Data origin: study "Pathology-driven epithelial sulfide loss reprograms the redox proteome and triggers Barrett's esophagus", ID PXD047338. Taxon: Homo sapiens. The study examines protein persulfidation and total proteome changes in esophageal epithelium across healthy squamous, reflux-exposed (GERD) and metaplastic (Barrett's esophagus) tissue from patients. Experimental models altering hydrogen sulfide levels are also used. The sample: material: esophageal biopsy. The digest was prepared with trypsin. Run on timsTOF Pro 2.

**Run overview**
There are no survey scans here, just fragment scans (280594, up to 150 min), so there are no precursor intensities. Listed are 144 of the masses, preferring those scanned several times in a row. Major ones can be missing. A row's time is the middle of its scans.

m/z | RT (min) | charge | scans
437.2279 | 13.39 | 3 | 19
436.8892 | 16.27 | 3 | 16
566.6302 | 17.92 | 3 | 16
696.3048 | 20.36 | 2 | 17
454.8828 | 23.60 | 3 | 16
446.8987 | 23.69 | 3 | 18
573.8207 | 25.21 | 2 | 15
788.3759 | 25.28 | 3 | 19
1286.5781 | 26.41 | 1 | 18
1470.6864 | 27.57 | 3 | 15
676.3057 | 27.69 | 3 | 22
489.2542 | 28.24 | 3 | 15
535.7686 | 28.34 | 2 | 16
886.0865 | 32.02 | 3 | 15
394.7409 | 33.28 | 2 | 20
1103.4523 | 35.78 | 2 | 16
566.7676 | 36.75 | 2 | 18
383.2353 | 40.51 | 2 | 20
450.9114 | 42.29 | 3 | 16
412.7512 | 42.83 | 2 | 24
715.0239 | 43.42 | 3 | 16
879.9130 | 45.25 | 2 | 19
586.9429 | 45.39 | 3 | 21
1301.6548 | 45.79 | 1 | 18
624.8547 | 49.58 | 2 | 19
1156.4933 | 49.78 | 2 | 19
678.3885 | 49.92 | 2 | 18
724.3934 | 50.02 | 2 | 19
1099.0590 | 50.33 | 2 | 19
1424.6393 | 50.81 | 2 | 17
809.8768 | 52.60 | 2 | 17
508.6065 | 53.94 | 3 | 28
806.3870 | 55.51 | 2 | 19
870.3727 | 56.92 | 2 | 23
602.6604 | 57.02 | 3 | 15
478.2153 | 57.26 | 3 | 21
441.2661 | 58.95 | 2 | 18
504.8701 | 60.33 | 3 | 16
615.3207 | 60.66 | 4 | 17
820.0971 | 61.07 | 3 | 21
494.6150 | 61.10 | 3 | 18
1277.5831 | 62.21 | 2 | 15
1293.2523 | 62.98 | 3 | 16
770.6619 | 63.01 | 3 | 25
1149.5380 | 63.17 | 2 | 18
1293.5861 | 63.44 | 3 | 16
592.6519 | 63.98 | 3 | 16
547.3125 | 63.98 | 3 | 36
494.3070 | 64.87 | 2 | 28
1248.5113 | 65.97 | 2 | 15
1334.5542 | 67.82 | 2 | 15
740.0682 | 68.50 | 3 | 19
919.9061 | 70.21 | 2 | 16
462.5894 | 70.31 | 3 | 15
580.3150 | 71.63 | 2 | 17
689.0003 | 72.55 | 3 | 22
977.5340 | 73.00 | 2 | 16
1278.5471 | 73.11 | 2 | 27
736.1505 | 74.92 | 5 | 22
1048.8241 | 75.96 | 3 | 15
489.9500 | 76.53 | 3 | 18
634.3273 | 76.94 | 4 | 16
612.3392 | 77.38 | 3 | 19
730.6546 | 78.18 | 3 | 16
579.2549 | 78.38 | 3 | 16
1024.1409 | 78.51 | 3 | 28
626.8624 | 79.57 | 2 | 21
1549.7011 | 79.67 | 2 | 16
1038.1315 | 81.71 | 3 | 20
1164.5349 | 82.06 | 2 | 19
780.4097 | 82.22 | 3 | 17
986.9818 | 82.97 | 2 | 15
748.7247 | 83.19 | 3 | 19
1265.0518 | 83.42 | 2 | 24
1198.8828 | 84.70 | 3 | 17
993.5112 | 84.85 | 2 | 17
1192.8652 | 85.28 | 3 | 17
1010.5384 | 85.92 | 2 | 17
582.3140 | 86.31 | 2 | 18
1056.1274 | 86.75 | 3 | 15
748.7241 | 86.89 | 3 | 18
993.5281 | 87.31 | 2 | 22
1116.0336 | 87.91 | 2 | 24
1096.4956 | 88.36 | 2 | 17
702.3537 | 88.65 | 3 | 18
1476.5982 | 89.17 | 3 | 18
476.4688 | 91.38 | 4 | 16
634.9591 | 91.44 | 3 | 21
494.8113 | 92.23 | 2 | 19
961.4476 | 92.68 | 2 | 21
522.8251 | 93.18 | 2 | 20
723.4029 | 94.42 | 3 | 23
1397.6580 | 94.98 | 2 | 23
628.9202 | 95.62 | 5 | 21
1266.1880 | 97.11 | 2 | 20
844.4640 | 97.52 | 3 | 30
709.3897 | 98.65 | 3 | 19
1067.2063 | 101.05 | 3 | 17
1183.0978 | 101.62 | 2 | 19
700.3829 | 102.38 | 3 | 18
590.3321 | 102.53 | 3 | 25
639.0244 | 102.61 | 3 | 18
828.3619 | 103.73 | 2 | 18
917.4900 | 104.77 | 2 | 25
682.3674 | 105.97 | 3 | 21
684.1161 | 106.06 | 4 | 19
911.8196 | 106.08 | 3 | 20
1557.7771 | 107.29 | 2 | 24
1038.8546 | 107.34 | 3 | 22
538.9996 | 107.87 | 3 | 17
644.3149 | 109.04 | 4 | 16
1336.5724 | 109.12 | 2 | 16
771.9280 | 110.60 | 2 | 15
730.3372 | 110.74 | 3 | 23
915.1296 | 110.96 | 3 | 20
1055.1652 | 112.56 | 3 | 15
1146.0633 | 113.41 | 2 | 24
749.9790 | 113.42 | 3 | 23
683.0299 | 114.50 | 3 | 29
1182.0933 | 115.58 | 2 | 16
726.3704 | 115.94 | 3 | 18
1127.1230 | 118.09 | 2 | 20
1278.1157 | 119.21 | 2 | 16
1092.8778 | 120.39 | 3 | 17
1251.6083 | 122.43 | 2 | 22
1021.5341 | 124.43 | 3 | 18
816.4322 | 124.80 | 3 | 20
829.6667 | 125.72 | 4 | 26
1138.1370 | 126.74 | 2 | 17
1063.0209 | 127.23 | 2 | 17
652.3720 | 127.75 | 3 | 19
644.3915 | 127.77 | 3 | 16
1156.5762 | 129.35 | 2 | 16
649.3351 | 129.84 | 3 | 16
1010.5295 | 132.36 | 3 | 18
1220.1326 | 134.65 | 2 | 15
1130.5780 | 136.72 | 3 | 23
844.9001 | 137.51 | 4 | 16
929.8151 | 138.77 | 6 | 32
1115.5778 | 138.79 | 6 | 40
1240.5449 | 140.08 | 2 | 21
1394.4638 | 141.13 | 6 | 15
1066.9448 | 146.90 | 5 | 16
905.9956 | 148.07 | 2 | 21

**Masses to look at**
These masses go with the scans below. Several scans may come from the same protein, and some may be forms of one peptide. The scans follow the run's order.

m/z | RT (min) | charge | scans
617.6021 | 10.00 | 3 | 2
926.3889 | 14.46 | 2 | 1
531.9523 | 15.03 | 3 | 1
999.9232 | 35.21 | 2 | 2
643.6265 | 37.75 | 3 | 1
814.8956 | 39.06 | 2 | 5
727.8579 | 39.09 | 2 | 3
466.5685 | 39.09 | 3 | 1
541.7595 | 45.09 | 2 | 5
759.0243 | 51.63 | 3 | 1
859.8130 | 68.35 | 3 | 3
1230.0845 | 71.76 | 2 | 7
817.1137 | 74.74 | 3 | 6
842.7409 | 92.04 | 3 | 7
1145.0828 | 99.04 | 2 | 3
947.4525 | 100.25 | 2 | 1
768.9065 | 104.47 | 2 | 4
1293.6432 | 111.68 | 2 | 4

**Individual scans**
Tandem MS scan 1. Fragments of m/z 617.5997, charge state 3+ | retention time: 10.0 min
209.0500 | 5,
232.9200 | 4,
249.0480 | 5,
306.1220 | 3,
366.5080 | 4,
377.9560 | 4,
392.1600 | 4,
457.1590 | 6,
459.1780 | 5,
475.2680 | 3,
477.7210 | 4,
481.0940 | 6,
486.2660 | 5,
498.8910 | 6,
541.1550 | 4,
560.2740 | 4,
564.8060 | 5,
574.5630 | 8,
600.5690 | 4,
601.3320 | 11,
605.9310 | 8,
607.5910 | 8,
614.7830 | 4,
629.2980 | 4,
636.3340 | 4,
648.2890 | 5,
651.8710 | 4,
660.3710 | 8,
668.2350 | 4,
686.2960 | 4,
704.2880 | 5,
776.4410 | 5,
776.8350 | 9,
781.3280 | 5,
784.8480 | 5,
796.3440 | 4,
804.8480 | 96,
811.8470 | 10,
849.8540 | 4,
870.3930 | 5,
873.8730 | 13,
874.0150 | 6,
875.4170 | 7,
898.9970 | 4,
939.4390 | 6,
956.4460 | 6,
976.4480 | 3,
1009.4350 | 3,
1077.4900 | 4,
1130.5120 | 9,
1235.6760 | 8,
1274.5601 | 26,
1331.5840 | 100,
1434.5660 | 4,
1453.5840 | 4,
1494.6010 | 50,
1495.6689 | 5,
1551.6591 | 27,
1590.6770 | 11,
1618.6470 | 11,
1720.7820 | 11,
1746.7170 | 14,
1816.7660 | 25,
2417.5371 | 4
What each peak is: [(1331.5840, "y14"), (804.8480, "y17²⁺"), (1551.6591, "y16"), (1274.5601, "y13"), (1590.6770, "y17-H2O"), (1130.5120, "y11"), (956.4460, "y9"), (796.3440, "y17-NH3²⁺"), (475.2680, "y4")]
Possible sequences:
1. NQGGYGGSSSSSSYGSGRR (confidence 90%)
From: Heterogeneous nuclear ribonucleoprotein A1 (HNRNPA1, P09651) (or a close relative)

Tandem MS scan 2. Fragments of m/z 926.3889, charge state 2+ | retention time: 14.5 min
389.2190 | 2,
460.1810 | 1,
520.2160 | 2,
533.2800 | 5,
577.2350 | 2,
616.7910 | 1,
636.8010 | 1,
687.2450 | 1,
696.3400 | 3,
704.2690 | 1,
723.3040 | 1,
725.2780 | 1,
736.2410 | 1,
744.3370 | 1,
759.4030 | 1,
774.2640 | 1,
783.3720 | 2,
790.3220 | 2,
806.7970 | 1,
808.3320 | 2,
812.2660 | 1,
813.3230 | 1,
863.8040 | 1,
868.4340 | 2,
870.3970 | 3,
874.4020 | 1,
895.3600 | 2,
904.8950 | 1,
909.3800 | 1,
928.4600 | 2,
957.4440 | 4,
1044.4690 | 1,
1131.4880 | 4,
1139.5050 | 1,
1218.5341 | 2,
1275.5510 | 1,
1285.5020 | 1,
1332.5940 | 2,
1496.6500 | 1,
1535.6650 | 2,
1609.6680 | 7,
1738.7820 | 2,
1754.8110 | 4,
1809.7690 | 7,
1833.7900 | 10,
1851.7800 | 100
Relative to scan 1, the neutral mass is about 0.99 Da heavier. Moved by the same mass: scan 1's y9 to 957.4440, y11 to 1131.4880, y13 to 1275.5510, y14 to 1332.5940.
What each peak is: [(1851.7800, "prec"), (1609.6680, "y17"), (533.2800, "y5"), (1131.4880, "y11"), (957.4440, "y9"), (870.3970, "y8"), (696.3400, "y6"), (783.3720, "y7"), (1218.5341, "y12"), (520.2160, "b5"), (1332.5940, "y14"), (577.2350, "b6"), (389.2190, "y3"), (790.3220, "b9-H2O"), (895.3600, "b10"), (808.3320, "b9"), (1535.6650, "y16-NH3"), (1044.4690, "y10"), (704.2690, "b8-NH3"), (1275.5510, "y13")]
Possible sequences:
1. NQGGYGGSSSSSSYGSGR(cit)R (confidence 85%)
2. something unlisted (confidence 15%)
From: Heterogeneous nuclear ribonucleoprotein A1 (HNRNPA1, P09651) (or a close relative)

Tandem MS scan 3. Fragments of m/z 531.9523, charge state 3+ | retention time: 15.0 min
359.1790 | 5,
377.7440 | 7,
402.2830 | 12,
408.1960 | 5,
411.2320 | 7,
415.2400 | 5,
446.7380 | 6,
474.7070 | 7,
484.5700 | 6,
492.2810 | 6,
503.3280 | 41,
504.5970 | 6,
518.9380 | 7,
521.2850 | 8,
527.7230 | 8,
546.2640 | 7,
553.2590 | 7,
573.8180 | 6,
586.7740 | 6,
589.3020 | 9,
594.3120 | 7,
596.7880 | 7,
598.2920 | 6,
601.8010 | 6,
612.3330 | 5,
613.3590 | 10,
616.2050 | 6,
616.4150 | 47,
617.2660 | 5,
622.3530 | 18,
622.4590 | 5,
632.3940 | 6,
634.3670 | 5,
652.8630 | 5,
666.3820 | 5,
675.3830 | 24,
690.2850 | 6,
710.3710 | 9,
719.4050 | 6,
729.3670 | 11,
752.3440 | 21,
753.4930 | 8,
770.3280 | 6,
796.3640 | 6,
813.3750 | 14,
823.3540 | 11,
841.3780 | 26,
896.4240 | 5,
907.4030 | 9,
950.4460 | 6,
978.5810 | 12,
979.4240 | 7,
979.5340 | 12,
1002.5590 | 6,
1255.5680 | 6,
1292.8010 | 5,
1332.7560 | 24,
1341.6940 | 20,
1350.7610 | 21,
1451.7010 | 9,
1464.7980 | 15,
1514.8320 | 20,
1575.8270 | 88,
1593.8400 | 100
What each peak is: [(1593.8400, "prec"), (616.4150, "y5"), (503.3280, "y4"), (841.3780, "b8"), (675.3830, "y12²⁺"), (1332.7560, "y12-NH3"), (752.3440, "b7-H2O"), (1464.7980, "y13"), (978.5810, "y9"), (823.3540, "b8-H2O"), (596.7880, "b11²⁺"), (546.2640, "b10²⁺"), (770.3280, "b7"), (666.3820, "y12-H2O²⁺")]
Possible sequences:
1. EDSQRPGAHLTVK(fo)K (confidence 75%)
2. EDSQRPGAHLTVKK(fo) (confidence 10%)
3. something unlisted (confidence 15%)
The doubt is over which residue is modified.
From: Heterogeneous nuclear ribonucleoprotein A1 (HNRNPA1, P09651) (or a close relative)

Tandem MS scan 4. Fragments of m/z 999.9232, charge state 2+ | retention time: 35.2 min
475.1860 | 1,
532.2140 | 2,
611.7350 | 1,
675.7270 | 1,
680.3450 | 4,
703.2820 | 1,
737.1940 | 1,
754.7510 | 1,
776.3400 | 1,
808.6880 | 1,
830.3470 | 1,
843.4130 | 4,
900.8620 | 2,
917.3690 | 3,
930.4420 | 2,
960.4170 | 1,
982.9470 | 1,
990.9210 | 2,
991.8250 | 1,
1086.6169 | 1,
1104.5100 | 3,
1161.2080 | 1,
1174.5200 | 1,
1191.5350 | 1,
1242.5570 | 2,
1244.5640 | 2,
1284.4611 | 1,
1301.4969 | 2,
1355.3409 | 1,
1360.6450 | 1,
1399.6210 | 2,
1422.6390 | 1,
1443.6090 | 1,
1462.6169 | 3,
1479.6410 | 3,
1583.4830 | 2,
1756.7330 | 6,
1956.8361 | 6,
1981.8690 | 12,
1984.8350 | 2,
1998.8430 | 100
What each peak is: [(1998.8430, "prec"), (1756.7330, "y18"), (843.4130, "y7"), (680.3450, "y6"), (1479.6410, "y15"), (1104.5100, "y10"), (1462.6169, "y15-NH3"), (930.4420, "y8"), (1301.4969, "b14-H2O"), (990.9210, "prec-H2O²⁺"), (830.3470, "b18-NH3²⁺"), (1191.5350, "y11"), (703.2820, "b8-H2O"), (1422.6390, "y14"), (1174.5200, "y11-NH3")]
Possible sequences:
1. NQGGYGGSSSSSSYGSGRR(cit)F (confidence 20%)
2. NQGGYGGSSSSSSYGSGR(cit)RF (confidence 20%)
3. something unlisted (confidence 60%)
The doubt is over which residue is modified.
From: Heterogeneous nuclear ribonucleoprotein A1 (HNRNPA1, P09651) (or a close relative), if the peptide is right

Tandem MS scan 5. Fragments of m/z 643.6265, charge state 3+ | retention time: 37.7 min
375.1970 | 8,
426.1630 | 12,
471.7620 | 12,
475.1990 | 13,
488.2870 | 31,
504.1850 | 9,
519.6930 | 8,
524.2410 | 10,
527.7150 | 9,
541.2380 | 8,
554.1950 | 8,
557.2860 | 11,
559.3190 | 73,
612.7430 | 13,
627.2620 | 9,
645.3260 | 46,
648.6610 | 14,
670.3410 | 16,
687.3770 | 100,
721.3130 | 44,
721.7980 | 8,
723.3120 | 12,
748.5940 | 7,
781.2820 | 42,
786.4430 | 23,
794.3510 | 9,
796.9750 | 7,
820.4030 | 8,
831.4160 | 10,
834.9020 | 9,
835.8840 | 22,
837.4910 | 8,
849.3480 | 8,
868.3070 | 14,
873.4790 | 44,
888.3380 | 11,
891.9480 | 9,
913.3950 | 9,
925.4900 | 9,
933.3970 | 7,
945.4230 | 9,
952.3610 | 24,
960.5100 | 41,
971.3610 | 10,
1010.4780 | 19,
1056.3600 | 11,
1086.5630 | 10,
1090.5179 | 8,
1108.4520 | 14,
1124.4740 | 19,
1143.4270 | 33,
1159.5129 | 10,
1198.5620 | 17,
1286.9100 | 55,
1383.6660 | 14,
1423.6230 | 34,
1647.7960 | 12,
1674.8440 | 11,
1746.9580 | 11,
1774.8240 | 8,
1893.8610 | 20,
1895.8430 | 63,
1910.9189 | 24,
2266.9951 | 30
What each peak is: [(687.3770, "y6"), (559.3190, "y5"), (873.4790, "y8"), (781.2820, "b6"), (960.5100, "y9"), (1143.4270, "b10"), (488.2870, "y4"), (786.4430, "y7"), (670.3410, "y6-NH3"), (868.3070, "b7"), (612.7430, "b11-H2O²⁺"), (375.1970, "y3"), (519.6930, "b9-H2O²⁺")]
Possible sequences:
1. DM(ox)KDQM(ox)STSSVQALAER (confidence 99%)
From: Syntaxin-6 (STX6, O43752)

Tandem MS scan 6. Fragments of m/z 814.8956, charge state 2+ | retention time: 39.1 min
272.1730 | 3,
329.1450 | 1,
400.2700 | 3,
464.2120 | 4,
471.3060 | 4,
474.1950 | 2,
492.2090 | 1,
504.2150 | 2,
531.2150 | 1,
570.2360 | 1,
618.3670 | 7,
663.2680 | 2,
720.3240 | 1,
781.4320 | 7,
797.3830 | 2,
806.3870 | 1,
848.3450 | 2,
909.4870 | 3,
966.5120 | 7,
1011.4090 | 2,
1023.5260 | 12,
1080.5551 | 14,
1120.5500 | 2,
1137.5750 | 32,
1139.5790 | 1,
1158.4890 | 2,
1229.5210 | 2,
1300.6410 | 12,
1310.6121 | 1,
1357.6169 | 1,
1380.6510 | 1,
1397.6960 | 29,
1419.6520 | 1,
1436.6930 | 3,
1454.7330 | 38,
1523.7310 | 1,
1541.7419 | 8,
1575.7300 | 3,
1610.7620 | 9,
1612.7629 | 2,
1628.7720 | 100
What each peak is: [(1628.7720, "prec"), (1454.7330, "y14"), (1137.5750, "y11"), (1397.6960, "y13"), (1080.5551, "y10"), (1023.5260, "y9"), (1300.6410, "y12"), (1541.7419, "y15"), (781.4320, "y6"), (966.5120, "y8"), (618.3670, "y5"), (464.2120, "a5"), (471.3060, "y4"), (400.2700, "y3"), (909.4870, "y7"), (272.1730, "y2"), (1011.4090, "b11"), (848.3450, "b10"), (1120.5500, "y11-NH3"), (474.1950, "b5-H2O"), (663.2680, "b8"), (1158.4890, "b12"), (1229.5210, "b13"), (1523.7310, "y15-H2O"), (492.2090, "b5"), (531.2150, "b6-H2O"), (1357.6169, "b14"), (1380.6510, "y13-NH3"), (329.1450, "b4"), (806.3870, "prec-NH3²⁺")]
Possible sequences:
1. SSGPYGGGGQYFAKPR (confidence 99%)
From: Heterogeneous nuclear ribonucleoprotein A1 (HNRNPA1, P09651)

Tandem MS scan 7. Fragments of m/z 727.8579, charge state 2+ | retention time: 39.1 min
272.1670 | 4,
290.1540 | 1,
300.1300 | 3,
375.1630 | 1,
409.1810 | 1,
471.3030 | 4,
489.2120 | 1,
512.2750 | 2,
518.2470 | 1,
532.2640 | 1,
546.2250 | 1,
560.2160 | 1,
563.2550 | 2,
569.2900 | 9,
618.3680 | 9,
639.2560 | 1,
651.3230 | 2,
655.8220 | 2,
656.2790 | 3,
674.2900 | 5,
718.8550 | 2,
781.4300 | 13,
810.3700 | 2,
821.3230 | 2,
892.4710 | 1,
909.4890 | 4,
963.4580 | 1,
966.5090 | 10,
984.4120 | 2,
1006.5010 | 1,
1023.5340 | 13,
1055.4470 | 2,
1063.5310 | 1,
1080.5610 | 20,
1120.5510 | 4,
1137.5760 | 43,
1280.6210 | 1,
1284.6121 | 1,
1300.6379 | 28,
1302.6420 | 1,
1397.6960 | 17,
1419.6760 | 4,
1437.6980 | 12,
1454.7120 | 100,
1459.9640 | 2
Against scan 6, the neutral mass is about 174.08 Da lighter. Recurring here: scan 6's y6, y7, y8, y9, y10, y11, y12 and y13. Shifted by that mass: that scan's b12 to 984.4120 (b10 here), b13 to 1055.4470 (b11 here).
What each peak is: [(1454.7120, "prec"), (1137.5760, "y11"), (1300.6379, "y12"), (1080.5610, "y10"), (1397.6960, "y13"), (781.4300, "y6"), (1023.5340, "y9"), (966.5090, "y8"), (618.3680, "y5"), (569.2900, "y11²⁺"), (674.2900, "b8"), (471.3030, "y4"), (272.1670, "y2"), (1120.5510, "y11-NH3"), (909.4890, "y7"), (656.2790, "b8-H2O"), (300.1300, "b3-H2O"), (512.2750, "y9²⁺"), (984.4120, "b10"), (718.8550, "prec-H2O²⁺"), (1055.4470, "b11"), (1006.5010, "y9-NH3"), (375.1630, "b4"), (489.2120, "b6"), (1063.5310, "y10-NH3"), (532.2640, "y10-NH3²⁺"), (290.1540, "a3"), (892.4710, "y7-NH3"), (1280.6210, "b13"), (546.2250, "b7")]
Possible sequences:
1. GPYGGGGQYFAKPR (confidence 99%)
From: Heterogeneous nuclear ribonucleoprotein A1 (HNRNPA1, P09651)

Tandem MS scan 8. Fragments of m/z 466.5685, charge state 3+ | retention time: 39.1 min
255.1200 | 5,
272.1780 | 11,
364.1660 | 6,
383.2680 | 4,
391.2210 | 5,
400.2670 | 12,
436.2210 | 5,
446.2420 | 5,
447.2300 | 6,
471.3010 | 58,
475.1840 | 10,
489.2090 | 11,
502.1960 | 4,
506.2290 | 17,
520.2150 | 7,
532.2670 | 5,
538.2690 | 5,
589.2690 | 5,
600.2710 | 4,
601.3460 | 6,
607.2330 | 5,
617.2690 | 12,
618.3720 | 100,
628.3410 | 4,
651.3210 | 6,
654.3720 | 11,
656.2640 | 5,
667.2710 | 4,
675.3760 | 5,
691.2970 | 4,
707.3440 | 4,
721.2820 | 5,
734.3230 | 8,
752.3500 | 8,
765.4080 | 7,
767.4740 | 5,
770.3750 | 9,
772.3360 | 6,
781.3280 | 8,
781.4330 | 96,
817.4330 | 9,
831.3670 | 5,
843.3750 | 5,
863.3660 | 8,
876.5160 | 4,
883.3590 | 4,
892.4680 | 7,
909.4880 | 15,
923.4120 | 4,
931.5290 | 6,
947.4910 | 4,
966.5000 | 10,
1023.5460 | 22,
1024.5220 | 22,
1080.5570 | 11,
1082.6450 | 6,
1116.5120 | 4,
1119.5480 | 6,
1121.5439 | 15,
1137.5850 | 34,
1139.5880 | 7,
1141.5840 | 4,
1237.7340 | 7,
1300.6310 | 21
Against scan 7, this peptide measures about 57.02 Da lighter. The peaks in common include scan 7's y5, y6, y7, y8, y9, y10, y11 and y12. Shifted by that mass: that scan's b7 to 489.2090 (b6 here), b8 to 617.2690 (b7 here).
What each peak is: [(618.3720, "y5"), (781.4330, "y6"), (471.3010, "y4"), (1137.5850, "y11"), (1023.5460, "y9"), (1300.6310, "y12"), (909.4880, "y7"), (617.2690, "b7"), (400.2670, "y3"), (1080.5570, "y10"), (489.2090, "b6"), (966.5000, "y8"), (892.4680, "y7-NH3"), (601.3460, "y5-NH3"), (589.2690, "a7"), (532.2670, "y10-NH3²⁺"), (391.2210, "y6²⁺")]
Possible sequences:
1. PYGGGGQYFAKPR (confidence 99%)
From: Heterogeneous nuclear ribonucleoprotein A1 (HNRNPA1, P09651)

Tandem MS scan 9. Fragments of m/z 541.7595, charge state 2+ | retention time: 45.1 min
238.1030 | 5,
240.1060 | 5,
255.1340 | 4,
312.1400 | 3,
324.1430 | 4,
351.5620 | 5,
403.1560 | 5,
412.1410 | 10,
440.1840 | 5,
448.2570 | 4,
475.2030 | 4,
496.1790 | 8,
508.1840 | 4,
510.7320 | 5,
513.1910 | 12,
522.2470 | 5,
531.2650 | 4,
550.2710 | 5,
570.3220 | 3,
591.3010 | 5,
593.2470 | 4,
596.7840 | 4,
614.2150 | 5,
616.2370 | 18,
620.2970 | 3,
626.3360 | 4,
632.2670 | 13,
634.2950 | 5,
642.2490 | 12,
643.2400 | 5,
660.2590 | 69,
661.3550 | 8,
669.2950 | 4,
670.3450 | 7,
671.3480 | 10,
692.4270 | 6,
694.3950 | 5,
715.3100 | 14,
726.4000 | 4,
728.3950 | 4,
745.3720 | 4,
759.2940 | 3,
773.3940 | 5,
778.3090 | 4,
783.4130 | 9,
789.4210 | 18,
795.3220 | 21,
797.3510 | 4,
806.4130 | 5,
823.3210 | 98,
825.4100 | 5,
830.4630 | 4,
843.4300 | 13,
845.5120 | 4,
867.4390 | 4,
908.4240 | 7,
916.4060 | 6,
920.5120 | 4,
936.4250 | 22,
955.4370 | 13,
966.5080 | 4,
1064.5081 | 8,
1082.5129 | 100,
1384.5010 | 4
What each peak is: [(1082.5129, "prec"), (823.3210, "b7"), (660.2590, "b6"), (936.4250, "b8"), (795.3220, "a7"), (632.2670, "a6"), (843.4300, "y7"), (513.1910, "b5"), (642.2490, "b6-H2O"), (412.1410, "b4"), (643.2400, "b6-NH3"), (825.4100, "y7-H2O"), (570.3220, "y4")]
Possible sequences:
1. QE(-h2o)GDTFYIK (confidence 65%)
2. QEGDT(-h2o)FYIK (confidence 5%)
3. something unlisted (confidence 30%)
The doubt is over which residue is modified.
From: Cellular retinoic acid-binding protein 2 (CRABP2, P29373), if the peptide is right

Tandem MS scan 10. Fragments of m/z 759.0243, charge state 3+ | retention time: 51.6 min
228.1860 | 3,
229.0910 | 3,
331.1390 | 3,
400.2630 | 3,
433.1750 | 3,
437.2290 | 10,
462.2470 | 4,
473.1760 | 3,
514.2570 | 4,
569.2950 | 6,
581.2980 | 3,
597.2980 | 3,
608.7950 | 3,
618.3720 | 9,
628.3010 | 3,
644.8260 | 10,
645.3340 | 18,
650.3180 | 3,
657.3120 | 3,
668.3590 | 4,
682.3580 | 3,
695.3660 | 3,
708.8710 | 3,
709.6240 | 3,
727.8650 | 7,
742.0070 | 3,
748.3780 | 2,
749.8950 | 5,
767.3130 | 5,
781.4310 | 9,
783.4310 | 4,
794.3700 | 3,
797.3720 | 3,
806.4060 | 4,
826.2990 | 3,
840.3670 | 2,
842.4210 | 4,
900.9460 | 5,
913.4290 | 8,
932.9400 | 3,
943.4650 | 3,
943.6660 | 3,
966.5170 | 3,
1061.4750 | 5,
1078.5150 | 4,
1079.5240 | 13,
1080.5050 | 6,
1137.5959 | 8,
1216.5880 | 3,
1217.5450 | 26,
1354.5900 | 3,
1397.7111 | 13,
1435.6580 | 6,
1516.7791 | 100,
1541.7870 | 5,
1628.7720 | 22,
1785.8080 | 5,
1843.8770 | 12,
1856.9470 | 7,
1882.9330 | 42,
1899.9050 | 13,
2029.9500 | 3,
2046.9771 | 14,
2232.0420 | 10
Compared with scan 6, the neutral mass is about 646.27 Da heavier. Recurring here: scan 6's y3, y5, y6, y8, y11 and y13.
What each peak is: [(1628.7720, "y16"), (2046.9771, "y20"), (1397.7111, "y13"), (1899.9050, "y19"), (781.4310, "y6"), (618.3720, "y5"), (913.4290, "y18-NH3²⁺"), (1137.5959, "y11"), (727.8650, "y14²⁺"), (569.2950, "y11²⁺"), (2029.9500, "y20-NH3"), (229.0910, "b3"), (433.1750, "b5"), (473.1760, "b6-NH3"), (400.2630, "y3"), (966.5170, "y8")]
Possible sequences:
1. GGNFGGR(cit)SSGPYGGGGQYFAKPR (confidence 85%)
2. something unlisted (confidence 15%)
From: Heterogeneous nuclear ribonucleoprotein A1 (HNRNPA1, P09651)

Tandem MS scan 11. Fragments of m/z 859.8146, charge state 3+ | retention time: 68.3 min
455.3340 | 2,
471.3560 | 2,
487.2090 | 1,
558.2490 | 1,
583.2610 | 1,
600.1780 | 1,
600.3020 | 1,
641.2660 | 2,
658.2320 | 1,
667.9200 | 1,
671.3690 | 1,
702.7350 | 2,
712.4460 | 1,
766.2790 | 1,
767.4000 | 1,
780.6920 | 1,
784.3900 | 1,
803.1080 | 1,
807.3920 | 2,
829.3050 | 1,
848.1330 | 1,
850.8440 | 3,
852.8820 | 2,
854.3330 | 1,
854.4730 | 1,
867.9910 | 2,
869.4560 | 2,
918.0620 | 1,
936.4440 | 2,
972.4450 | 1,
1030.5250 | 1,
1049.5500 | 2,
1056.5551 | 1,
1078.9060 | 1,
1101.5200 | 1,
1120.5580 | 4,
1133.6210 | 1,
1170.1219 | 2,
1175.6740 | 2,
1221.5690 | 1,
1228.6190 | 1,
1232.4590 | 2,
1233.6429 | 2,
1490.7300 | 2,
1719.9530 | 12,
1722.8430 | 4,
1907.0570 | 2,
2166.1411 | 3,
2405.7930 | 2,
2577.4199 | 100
What each peak is: [(2577.4199, "prec"), (2166.1411, "y20"), (869.4560, "y15²⁺"), (1907.0570, "b19"), (1228.6190, "y10"), (671.3690, "y5")]
Possible sequences:
1. KIAVAAASKPAVEIKQEGDTFYIK (confidence 60%)
2. something unlisted (confidence 40%)
From: Cellular retinoic acid-binding protein 2 (CRABP2, P29373), if the peptide is right
Likely interfering peptide: TQEQLALEM(ox)AELTAR (2+), giving b5 600.3020, y8 936.4440, y10 1120.5580, y11 1233.6429

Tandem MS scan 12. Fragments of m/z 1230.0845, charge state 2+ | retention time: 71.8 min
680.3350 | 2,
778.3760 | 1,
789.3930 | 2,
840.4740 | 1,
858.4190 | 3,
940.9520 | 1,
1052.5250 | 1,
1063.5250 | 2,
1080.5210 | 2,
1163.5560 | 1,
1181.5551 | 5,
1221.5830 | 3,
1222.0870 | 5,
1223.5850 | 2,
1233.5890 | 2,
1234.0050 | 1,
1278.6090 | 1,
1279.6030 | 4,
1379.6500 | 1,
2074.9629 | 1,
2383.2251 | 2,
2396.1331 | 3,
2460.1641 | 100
What each peak is: [(1181.5551, "b12"), (1222.0870, "prec-NH3²⁺ 13C"), (858.4190, "b9-H2O"), (1221.5830, "prec-NH3²⁺"), (680.3350, "y6"), (789.3930, "b8"), (1080.5210, "b11"), (1379.6500, "y15"), (1278.6090, "b13"), (1052.5250, "a11"), (1163.5560, "b12-H2O")]
Possible sequences:
1. ATLVESSTSGFTPGGGGSSVSM(ox)IASR (confidence 60%)
2. something unlisted (confidence 40%)
From: Nuclear autoantigenic sperm protein (NASP, P49321), if the peptide is right

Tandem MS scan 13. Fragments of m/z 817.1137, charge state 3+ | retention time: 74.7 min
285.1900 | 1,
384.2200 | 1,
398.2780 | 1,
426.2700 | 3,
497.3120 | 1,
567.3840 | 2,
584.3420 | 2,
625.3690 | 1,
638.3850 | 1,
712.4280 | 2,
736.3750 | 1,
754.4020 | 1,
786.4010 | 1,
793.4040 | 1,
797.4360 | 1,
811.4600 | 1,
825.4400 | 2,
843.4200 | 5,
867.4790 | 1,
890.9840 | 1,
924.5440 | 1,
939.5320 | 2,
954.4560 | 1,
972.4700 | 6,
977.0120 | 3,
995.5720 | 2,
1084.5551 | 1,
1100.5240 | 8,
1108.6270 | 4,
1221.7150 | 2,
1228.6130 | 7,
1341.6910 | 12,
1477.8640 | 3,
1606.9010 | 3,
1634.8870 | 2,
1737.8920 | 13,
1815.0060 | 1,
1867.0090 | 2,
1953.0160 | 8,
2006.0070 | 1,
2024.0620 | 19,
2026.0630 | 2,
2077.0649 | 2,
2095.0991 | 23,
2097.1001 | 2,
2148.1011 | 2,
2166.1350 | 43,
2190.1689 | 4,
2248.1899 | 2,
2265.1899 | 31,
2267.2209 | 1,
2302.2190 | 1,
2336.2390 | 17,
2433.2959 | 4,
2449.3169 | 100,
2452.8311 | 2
What each peak is: [(2449.3169, "prec"), (2166.1350, "y20"), (2265.1899, "y21"), (2095.0991, "y19"), (2024.0620, "y18"), (2336.2390, "y22"), (1737.8920, "y15"), (1341.6910, "y11"), (1953.0160, "y17"), (1100.5240, "y9"), (1228.6130, "y10"), (972.4700, "y8"), (843.4200, "y7"), (2190.1689, "b21"), (1108.6270, "b12"), (1606.9010, "b16"), (1477.8640, "b15"), (426.2700, "b5"), (977.0120, "y17²⁺"), (712.4280, "b8"), (584.3420, "b7"), (1221.7150, "b13"), (2148.1011, "y20-H2O"), (2077.0649, "y19-H2O"), (2248.1899, "y21-NH3"), (638.3850, "internal PAVEIK"), (384.2200, "internal ASKP"), (497.3120, "b6"), (954.4560, "y8-H2O"), (786.4010, "y6")]
Possible sequences:
1. IAVAAASKPAVEIKQEGDTFYIK (confidence 99%)
From: Cellular retinoic acid-binding protein 2 (CRABP2, P29373)

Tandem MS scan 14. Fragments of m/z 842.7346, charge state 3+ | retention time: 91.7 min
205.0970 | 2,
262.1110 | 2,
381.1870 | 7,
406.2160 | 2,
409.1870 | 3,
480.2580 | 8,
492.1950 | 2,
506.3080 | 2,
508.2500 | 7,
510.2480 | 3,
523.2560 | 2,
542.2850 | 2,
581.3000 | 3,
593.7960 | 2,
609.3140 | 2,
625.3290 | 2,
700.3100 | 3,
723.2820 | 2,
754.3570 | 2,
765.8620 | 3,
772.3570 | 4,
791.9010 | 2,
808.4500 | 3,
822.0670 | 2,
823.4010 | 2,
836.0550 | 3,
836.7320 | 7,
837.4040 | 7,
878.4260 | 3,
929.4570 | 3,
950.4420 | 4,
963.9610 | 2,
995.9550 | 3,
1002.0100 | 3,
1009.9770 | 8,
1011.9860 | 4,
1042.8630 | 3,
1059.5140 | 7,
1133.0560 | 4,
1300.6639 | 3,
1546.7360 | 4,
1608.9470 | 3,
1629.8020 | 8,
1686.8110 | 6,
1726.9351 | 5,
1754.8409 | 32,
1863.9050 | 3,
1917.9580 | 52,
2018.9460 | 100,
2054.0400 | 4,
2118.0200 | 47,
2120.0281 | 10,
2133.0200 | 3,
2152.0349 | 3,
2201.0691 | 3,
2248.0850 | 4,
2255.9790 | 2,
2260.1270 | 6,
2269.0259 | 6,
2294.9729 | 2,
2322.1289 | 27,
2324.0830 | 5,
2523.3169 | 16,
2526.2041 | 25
What each peak is: [(2018.9460, "y18"), (2118.0200, "y19"), (1754.8409, "y16"), (2322.1289, "y21"), (2526.2041, "prec"), (1009.9770, "y18²⁺"), (480.2580, "a5"), (1059.5140, "y19²⁺"), (508.2500, "b5"), (836.7320, "prec-H2O³⁺"), (772.3570, "b7"), (950.4420, "y17-H2O²⁺"), (1133.0560, "y20²⁺"), (2248.0850, "y20-NH3"), (409.1870, "b4"), (754.3570, "b7-H2O"), (205.0970, "b2"), (791.9010, "y14²⁺"), (609.3140, "b6")]
Possible sequences:
1. GFGFVTYATVEEVDAAM(ox)NARPHK (confidence 90%)
From: Heterogeneous nuclear ribonucleoprotein A1 (HNRNPA1, P09651) (or a close relative)

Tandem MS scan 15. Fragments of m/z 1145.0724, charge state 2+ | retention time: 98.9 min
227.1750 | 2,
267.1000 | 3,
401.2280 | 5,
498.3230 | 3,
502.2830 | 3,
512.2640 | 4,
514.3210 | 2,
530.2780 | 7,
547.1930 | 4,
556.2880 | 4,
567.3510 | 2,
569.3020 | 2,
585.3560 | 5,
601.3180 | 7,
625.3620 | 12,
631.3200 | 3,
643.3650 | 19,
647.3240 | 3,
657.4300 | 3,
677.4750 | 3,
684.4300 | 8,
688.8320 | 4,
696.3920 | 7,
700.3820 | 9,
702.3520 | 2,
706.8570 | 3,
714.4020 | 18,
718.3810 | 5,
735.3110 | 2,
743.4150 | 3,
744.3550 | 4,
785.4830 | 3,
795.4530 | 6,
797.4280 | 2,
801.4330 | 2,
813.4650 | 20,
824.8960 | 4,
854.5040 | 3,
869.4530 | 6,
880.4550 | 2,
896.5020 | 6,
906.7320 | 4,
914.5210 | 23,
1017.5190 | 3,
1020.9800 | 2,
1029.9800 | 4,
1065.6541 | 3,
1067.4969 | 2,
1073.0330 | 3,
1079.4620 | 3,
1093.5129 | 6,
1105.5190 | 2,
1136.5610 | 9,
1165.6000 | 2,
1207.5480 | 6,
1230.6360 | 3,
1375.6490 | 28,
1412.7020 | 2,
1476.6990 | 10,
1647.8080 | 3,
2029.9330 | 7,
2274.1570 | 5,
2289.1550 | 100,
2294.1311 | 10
What each peak is: [(2289.1550, "prec"), (1375.6490, "y13"), (914.5210, "b9"), (813.4650, "b8"), (643.3650, "b6"), (714.4020, "b7"), (625.3620, "b6-H2O"), (1476.6990, "y14"), (1136.5610, "prec-NH3²⁺"), (530.2780, "b5"), (696.3920, "b7-H2O"), (1207.5480, "y11"), (896.5020, "b9-H2O"), (1093.5129, "y10"), (795.4530, "b8-H2O"), (718.3810, "y7"), (512.2640, "b5-H2O"), (502.2830, "a5"), (647.3240, "y6"), (880.4550, "y17²⁺"), (227.1750, "internal LI"), (1412.7020, "y14-CH4SO")]
Possible sequences:
1. ESSLILAVTPANM(ox)DLANSDALK (confidence 90%)
From: Dynamin-2 (DNM2, P50570)

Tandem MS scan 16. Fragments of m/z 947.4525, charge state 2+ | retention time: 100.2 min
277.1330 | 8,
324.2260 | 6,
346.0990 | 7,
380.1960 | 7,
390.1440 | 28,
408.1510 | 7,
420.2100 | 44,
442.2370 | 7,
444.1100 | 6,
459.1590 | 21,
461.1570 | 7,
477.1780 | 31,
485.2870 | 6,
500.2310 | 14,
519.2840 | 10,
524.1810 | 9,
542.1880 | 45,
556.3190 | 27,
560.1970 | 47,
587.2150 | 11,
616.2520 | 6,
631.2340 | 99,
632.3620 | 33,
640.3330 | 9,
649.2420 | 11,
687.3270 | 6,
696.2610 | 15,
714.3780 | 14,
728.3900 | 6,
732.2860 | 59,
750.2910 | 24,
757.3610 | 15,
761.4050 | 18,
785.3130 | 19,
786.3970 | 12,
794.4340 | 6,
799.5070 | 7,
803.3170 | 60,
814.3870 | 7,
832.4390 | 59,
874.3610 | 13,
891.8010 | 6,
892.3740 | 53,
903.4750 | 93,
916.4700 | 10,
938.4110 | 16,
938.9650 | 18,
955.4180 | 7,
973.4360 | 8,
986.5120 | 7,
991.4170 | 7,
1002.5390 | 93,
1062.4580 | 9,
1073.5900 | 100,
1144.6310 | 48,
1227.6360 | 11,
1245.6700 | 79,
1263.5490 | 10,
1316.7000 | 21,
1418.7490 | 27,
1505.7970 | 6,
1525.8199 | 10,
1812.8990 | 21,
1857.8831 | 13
What each peak is: [(1073.5900, "y11"), (631.2340, "b6-H2O"), (1002.5390, "y10"), (903.4750, "y9"), (1245.6700, "y13"), (803.3170, "b8-H2O"), (732.2860, "b7-H2O"), (832.4390, "y8"), (892.3740, "b9"), (1144.6310, "y12"), (560.1970, "b5-H2O"), (420.2100, "y4"), (632.3620, "y6"), (750.2910, "b7"), (459.1590, "b4-H2O"), (1316.7000, "y14"), (761.4050, "y7"), (874.3610, "b9-H2O"), (1227.6360, "y13-H2O"), (649.2420, "b6"), (519.2840, "y5"), (1062.4580, "b11"), (973.4360, "b10-H2O")]
Possible sequences:
1. (ac)-AM(ox)ESTATAAVAAELVSADK (confidence 99%)
From: Nuclear autoantigenic sperm protein (NASP, P49321)

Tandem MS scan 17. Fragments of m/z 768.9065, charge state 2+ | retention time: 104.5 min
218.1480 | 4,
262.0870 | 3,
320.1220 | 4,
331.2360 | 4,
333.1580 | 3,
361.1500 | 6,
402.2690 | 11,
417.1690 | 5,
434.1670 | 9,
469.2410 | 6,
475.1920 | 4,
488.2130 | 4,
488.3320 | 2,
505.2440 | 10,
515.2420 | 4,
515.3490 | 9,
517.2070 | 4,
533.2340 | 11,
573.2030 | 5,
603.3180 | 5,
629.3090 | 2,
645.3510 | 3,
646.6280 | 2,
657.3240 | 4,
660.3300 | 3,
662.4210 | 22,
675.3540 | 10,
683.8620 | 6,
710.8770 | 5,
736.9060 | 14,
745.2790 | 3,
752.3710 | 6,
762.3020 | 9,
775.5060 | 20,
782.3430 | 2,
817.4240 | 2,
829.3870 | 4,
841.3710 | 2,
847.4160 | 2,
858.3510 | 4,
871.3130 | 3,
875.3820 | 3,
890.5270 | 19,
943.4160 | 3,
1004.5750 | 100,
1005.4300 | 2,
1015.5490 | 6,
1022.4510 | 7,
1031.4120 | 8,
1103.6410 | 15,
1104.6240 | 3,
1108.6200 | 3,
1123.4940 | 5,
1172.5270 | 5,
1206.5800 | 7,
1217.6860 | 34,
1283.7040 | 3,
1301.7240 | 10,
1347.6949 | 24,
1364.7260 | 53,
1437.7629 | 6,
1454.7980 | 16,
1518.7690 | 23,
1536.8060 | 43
What each peak is: [(1004.5750, "y9"), (1364.7260, "y12"), (1536.8060, "prec"), (1217.6860, "y11"), (1347.6949, "y12-NH3"), (662.4210, "y6"), (775.5060, "y7"), (890.5270, "y8"), (1103.6410, "y10"), (736.9060, "prec-CH4SO²⁺"), (402.2690, "y4"), (533.2340, "b5"), (505.2440, "a5"), (762.3020, "b7"), (434.1670, "b4"), (515.3490, "y5"), (1022.4510, "b9"), (1206.5800, "b11"), (361.1500, "internal M(ox)NV"), (469.2410, "b5-CH4SO"), (218.1480, "y2"), (320.1220, "b3"), (475.1920, "internal M(ox)NVN"), (331.2360, "y3"), (858.3510, "b8-NH3"), (745.2790, "b7-NH3"), (875.3820, "b8"), (1005.4300, "b9-NH3")]
Possible sequences:
1. TAM(ox)NVNDLFLAIAK (confidence 99%)
From: Ras-related protein Rab-5B (RAB5B, P61020)

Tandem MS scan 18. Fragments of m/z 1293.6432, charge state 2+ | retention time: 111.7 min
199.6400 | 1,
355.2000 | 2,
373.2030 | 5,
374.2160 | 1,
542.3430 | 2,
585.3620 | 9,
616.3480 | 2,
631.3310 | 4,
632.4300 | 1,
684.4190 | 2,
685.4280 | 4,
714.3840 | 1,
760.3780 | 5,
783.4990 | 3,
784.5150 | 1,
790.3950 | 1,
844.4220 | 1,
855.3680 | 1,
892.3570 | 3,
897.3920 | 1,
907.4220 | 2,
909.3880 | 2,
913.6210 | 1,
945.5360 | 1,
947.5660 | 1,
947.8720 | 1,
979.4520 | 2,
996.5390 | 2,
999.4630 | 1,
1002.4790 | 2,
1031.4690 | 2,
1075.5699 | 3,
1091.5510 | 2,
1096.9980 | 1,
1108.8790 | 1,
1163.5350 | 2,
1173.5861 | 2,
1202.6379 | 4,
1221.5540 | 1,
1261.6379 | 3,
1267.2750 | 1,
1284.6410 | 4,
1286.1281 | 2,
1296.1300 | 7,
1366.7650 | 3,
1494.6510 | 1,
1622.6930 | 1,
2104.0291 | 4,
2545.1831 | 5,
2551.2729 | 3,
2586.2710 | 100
What each peak is: [(2586.2710, "prec"), (585.3620, "y5"), (373.2030, "y3"), (760.3780, "b6"), (1284.6410, "prec-H2O²⁺"), (783.4990, "y7"), (1261.6379, "prec-CH4SO²⁺"), (907.4220, "b7"), (355.2000, "y3-H2O"), (684.4190, "y6"), (1494.6510, "b12-H2O"), (1221.5540, "b10")]
Possible sequences:
1. LEQLFEM(ox)ADQYQYQVVLVEPK (confidence 90%)
From: 2',3'-cyclic-nucleotide 3'-phosphodiesterase (CNP, P09543)

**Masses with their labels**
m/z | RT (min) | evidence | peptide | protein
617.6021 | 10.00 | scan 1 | NQGGYGGSSSSSSYGSGRR | HNRNPA1 (or a close relative)
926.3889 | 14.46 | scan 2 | NQGGYGGSSSSSSYGSGR(cit)R | HNRNPA1 (or a close relative)
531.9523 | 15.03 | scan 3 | EDSQRPGAHLTVK(fo)K (site uncertain) | HNRNPA1 (or a close relative)
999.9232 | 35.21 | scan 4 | NQGGYGGSSSSSSYGSGRR(cit)F (only a guess) | HNRNPA1 (or a close relative), if the peptide is right
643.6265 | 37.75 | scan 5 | DM(ox)KDQM(ox)STSSVQALAER | STX6
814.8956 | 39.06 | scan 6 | SSGPYGGGGQYFAKPR | HNRNPA1
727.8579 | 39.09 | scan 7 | GPYGGGGQYFAKPR | HNRNPA1
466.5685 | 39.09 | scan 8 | PYGGGGQYFAKPR | HNRNPA1
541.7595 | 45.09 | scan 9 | QE(-h2o)GDTFYIK (uncertain) | CRABP2, if the peptide is right
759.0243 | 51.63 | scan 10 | GGNFGGR(cit)SSGPYGGGGQYFAKPR | HNRNPA1
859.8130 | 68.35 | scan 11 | KIAVAAASKPAVEIKQEGDTFYIK (uncertain) | CRABP2, if the peptide is right
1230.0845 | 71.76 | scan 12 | ATLVESSTSGFTPGGGGSSVSM(ox)IASR (uncertain) | NASP, if the peptide is right
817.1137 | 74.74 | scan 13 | IAVAAASKPAVEIKQEGDTFYIK | CRABP2
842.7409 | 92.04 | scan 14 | GFGFVTYATVEEVDAAM(ox)NARPHK | HNRNPA1 (or a close relative)
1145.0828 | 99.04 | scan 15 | ESSLILAVTPANM(ox)DLANSDALK | DNM2
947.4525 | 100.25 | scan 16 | (ac)-AM(ox)ESTATAAVAAELVSADK | NASP
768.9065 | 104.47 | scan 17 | TAM(ox)NVNDLFLAIAK | RAB5B
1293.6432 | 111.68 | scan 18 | LEQLFEM(ox)ADQYQYQVVLVEPK | CNP

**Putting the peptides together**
- Scans 1, 2, 3, 6, 7, 8, 10 and 14: 7 peptides of Heterogeneous nuclear ribonucleoprotein A1 (HNRNPA1, P09651). These scans cover residues 56-78, 93-106 and 330-371 of its 372 residues. 3 of the peptides could also come from a close relative. Scan 4 may belong here too.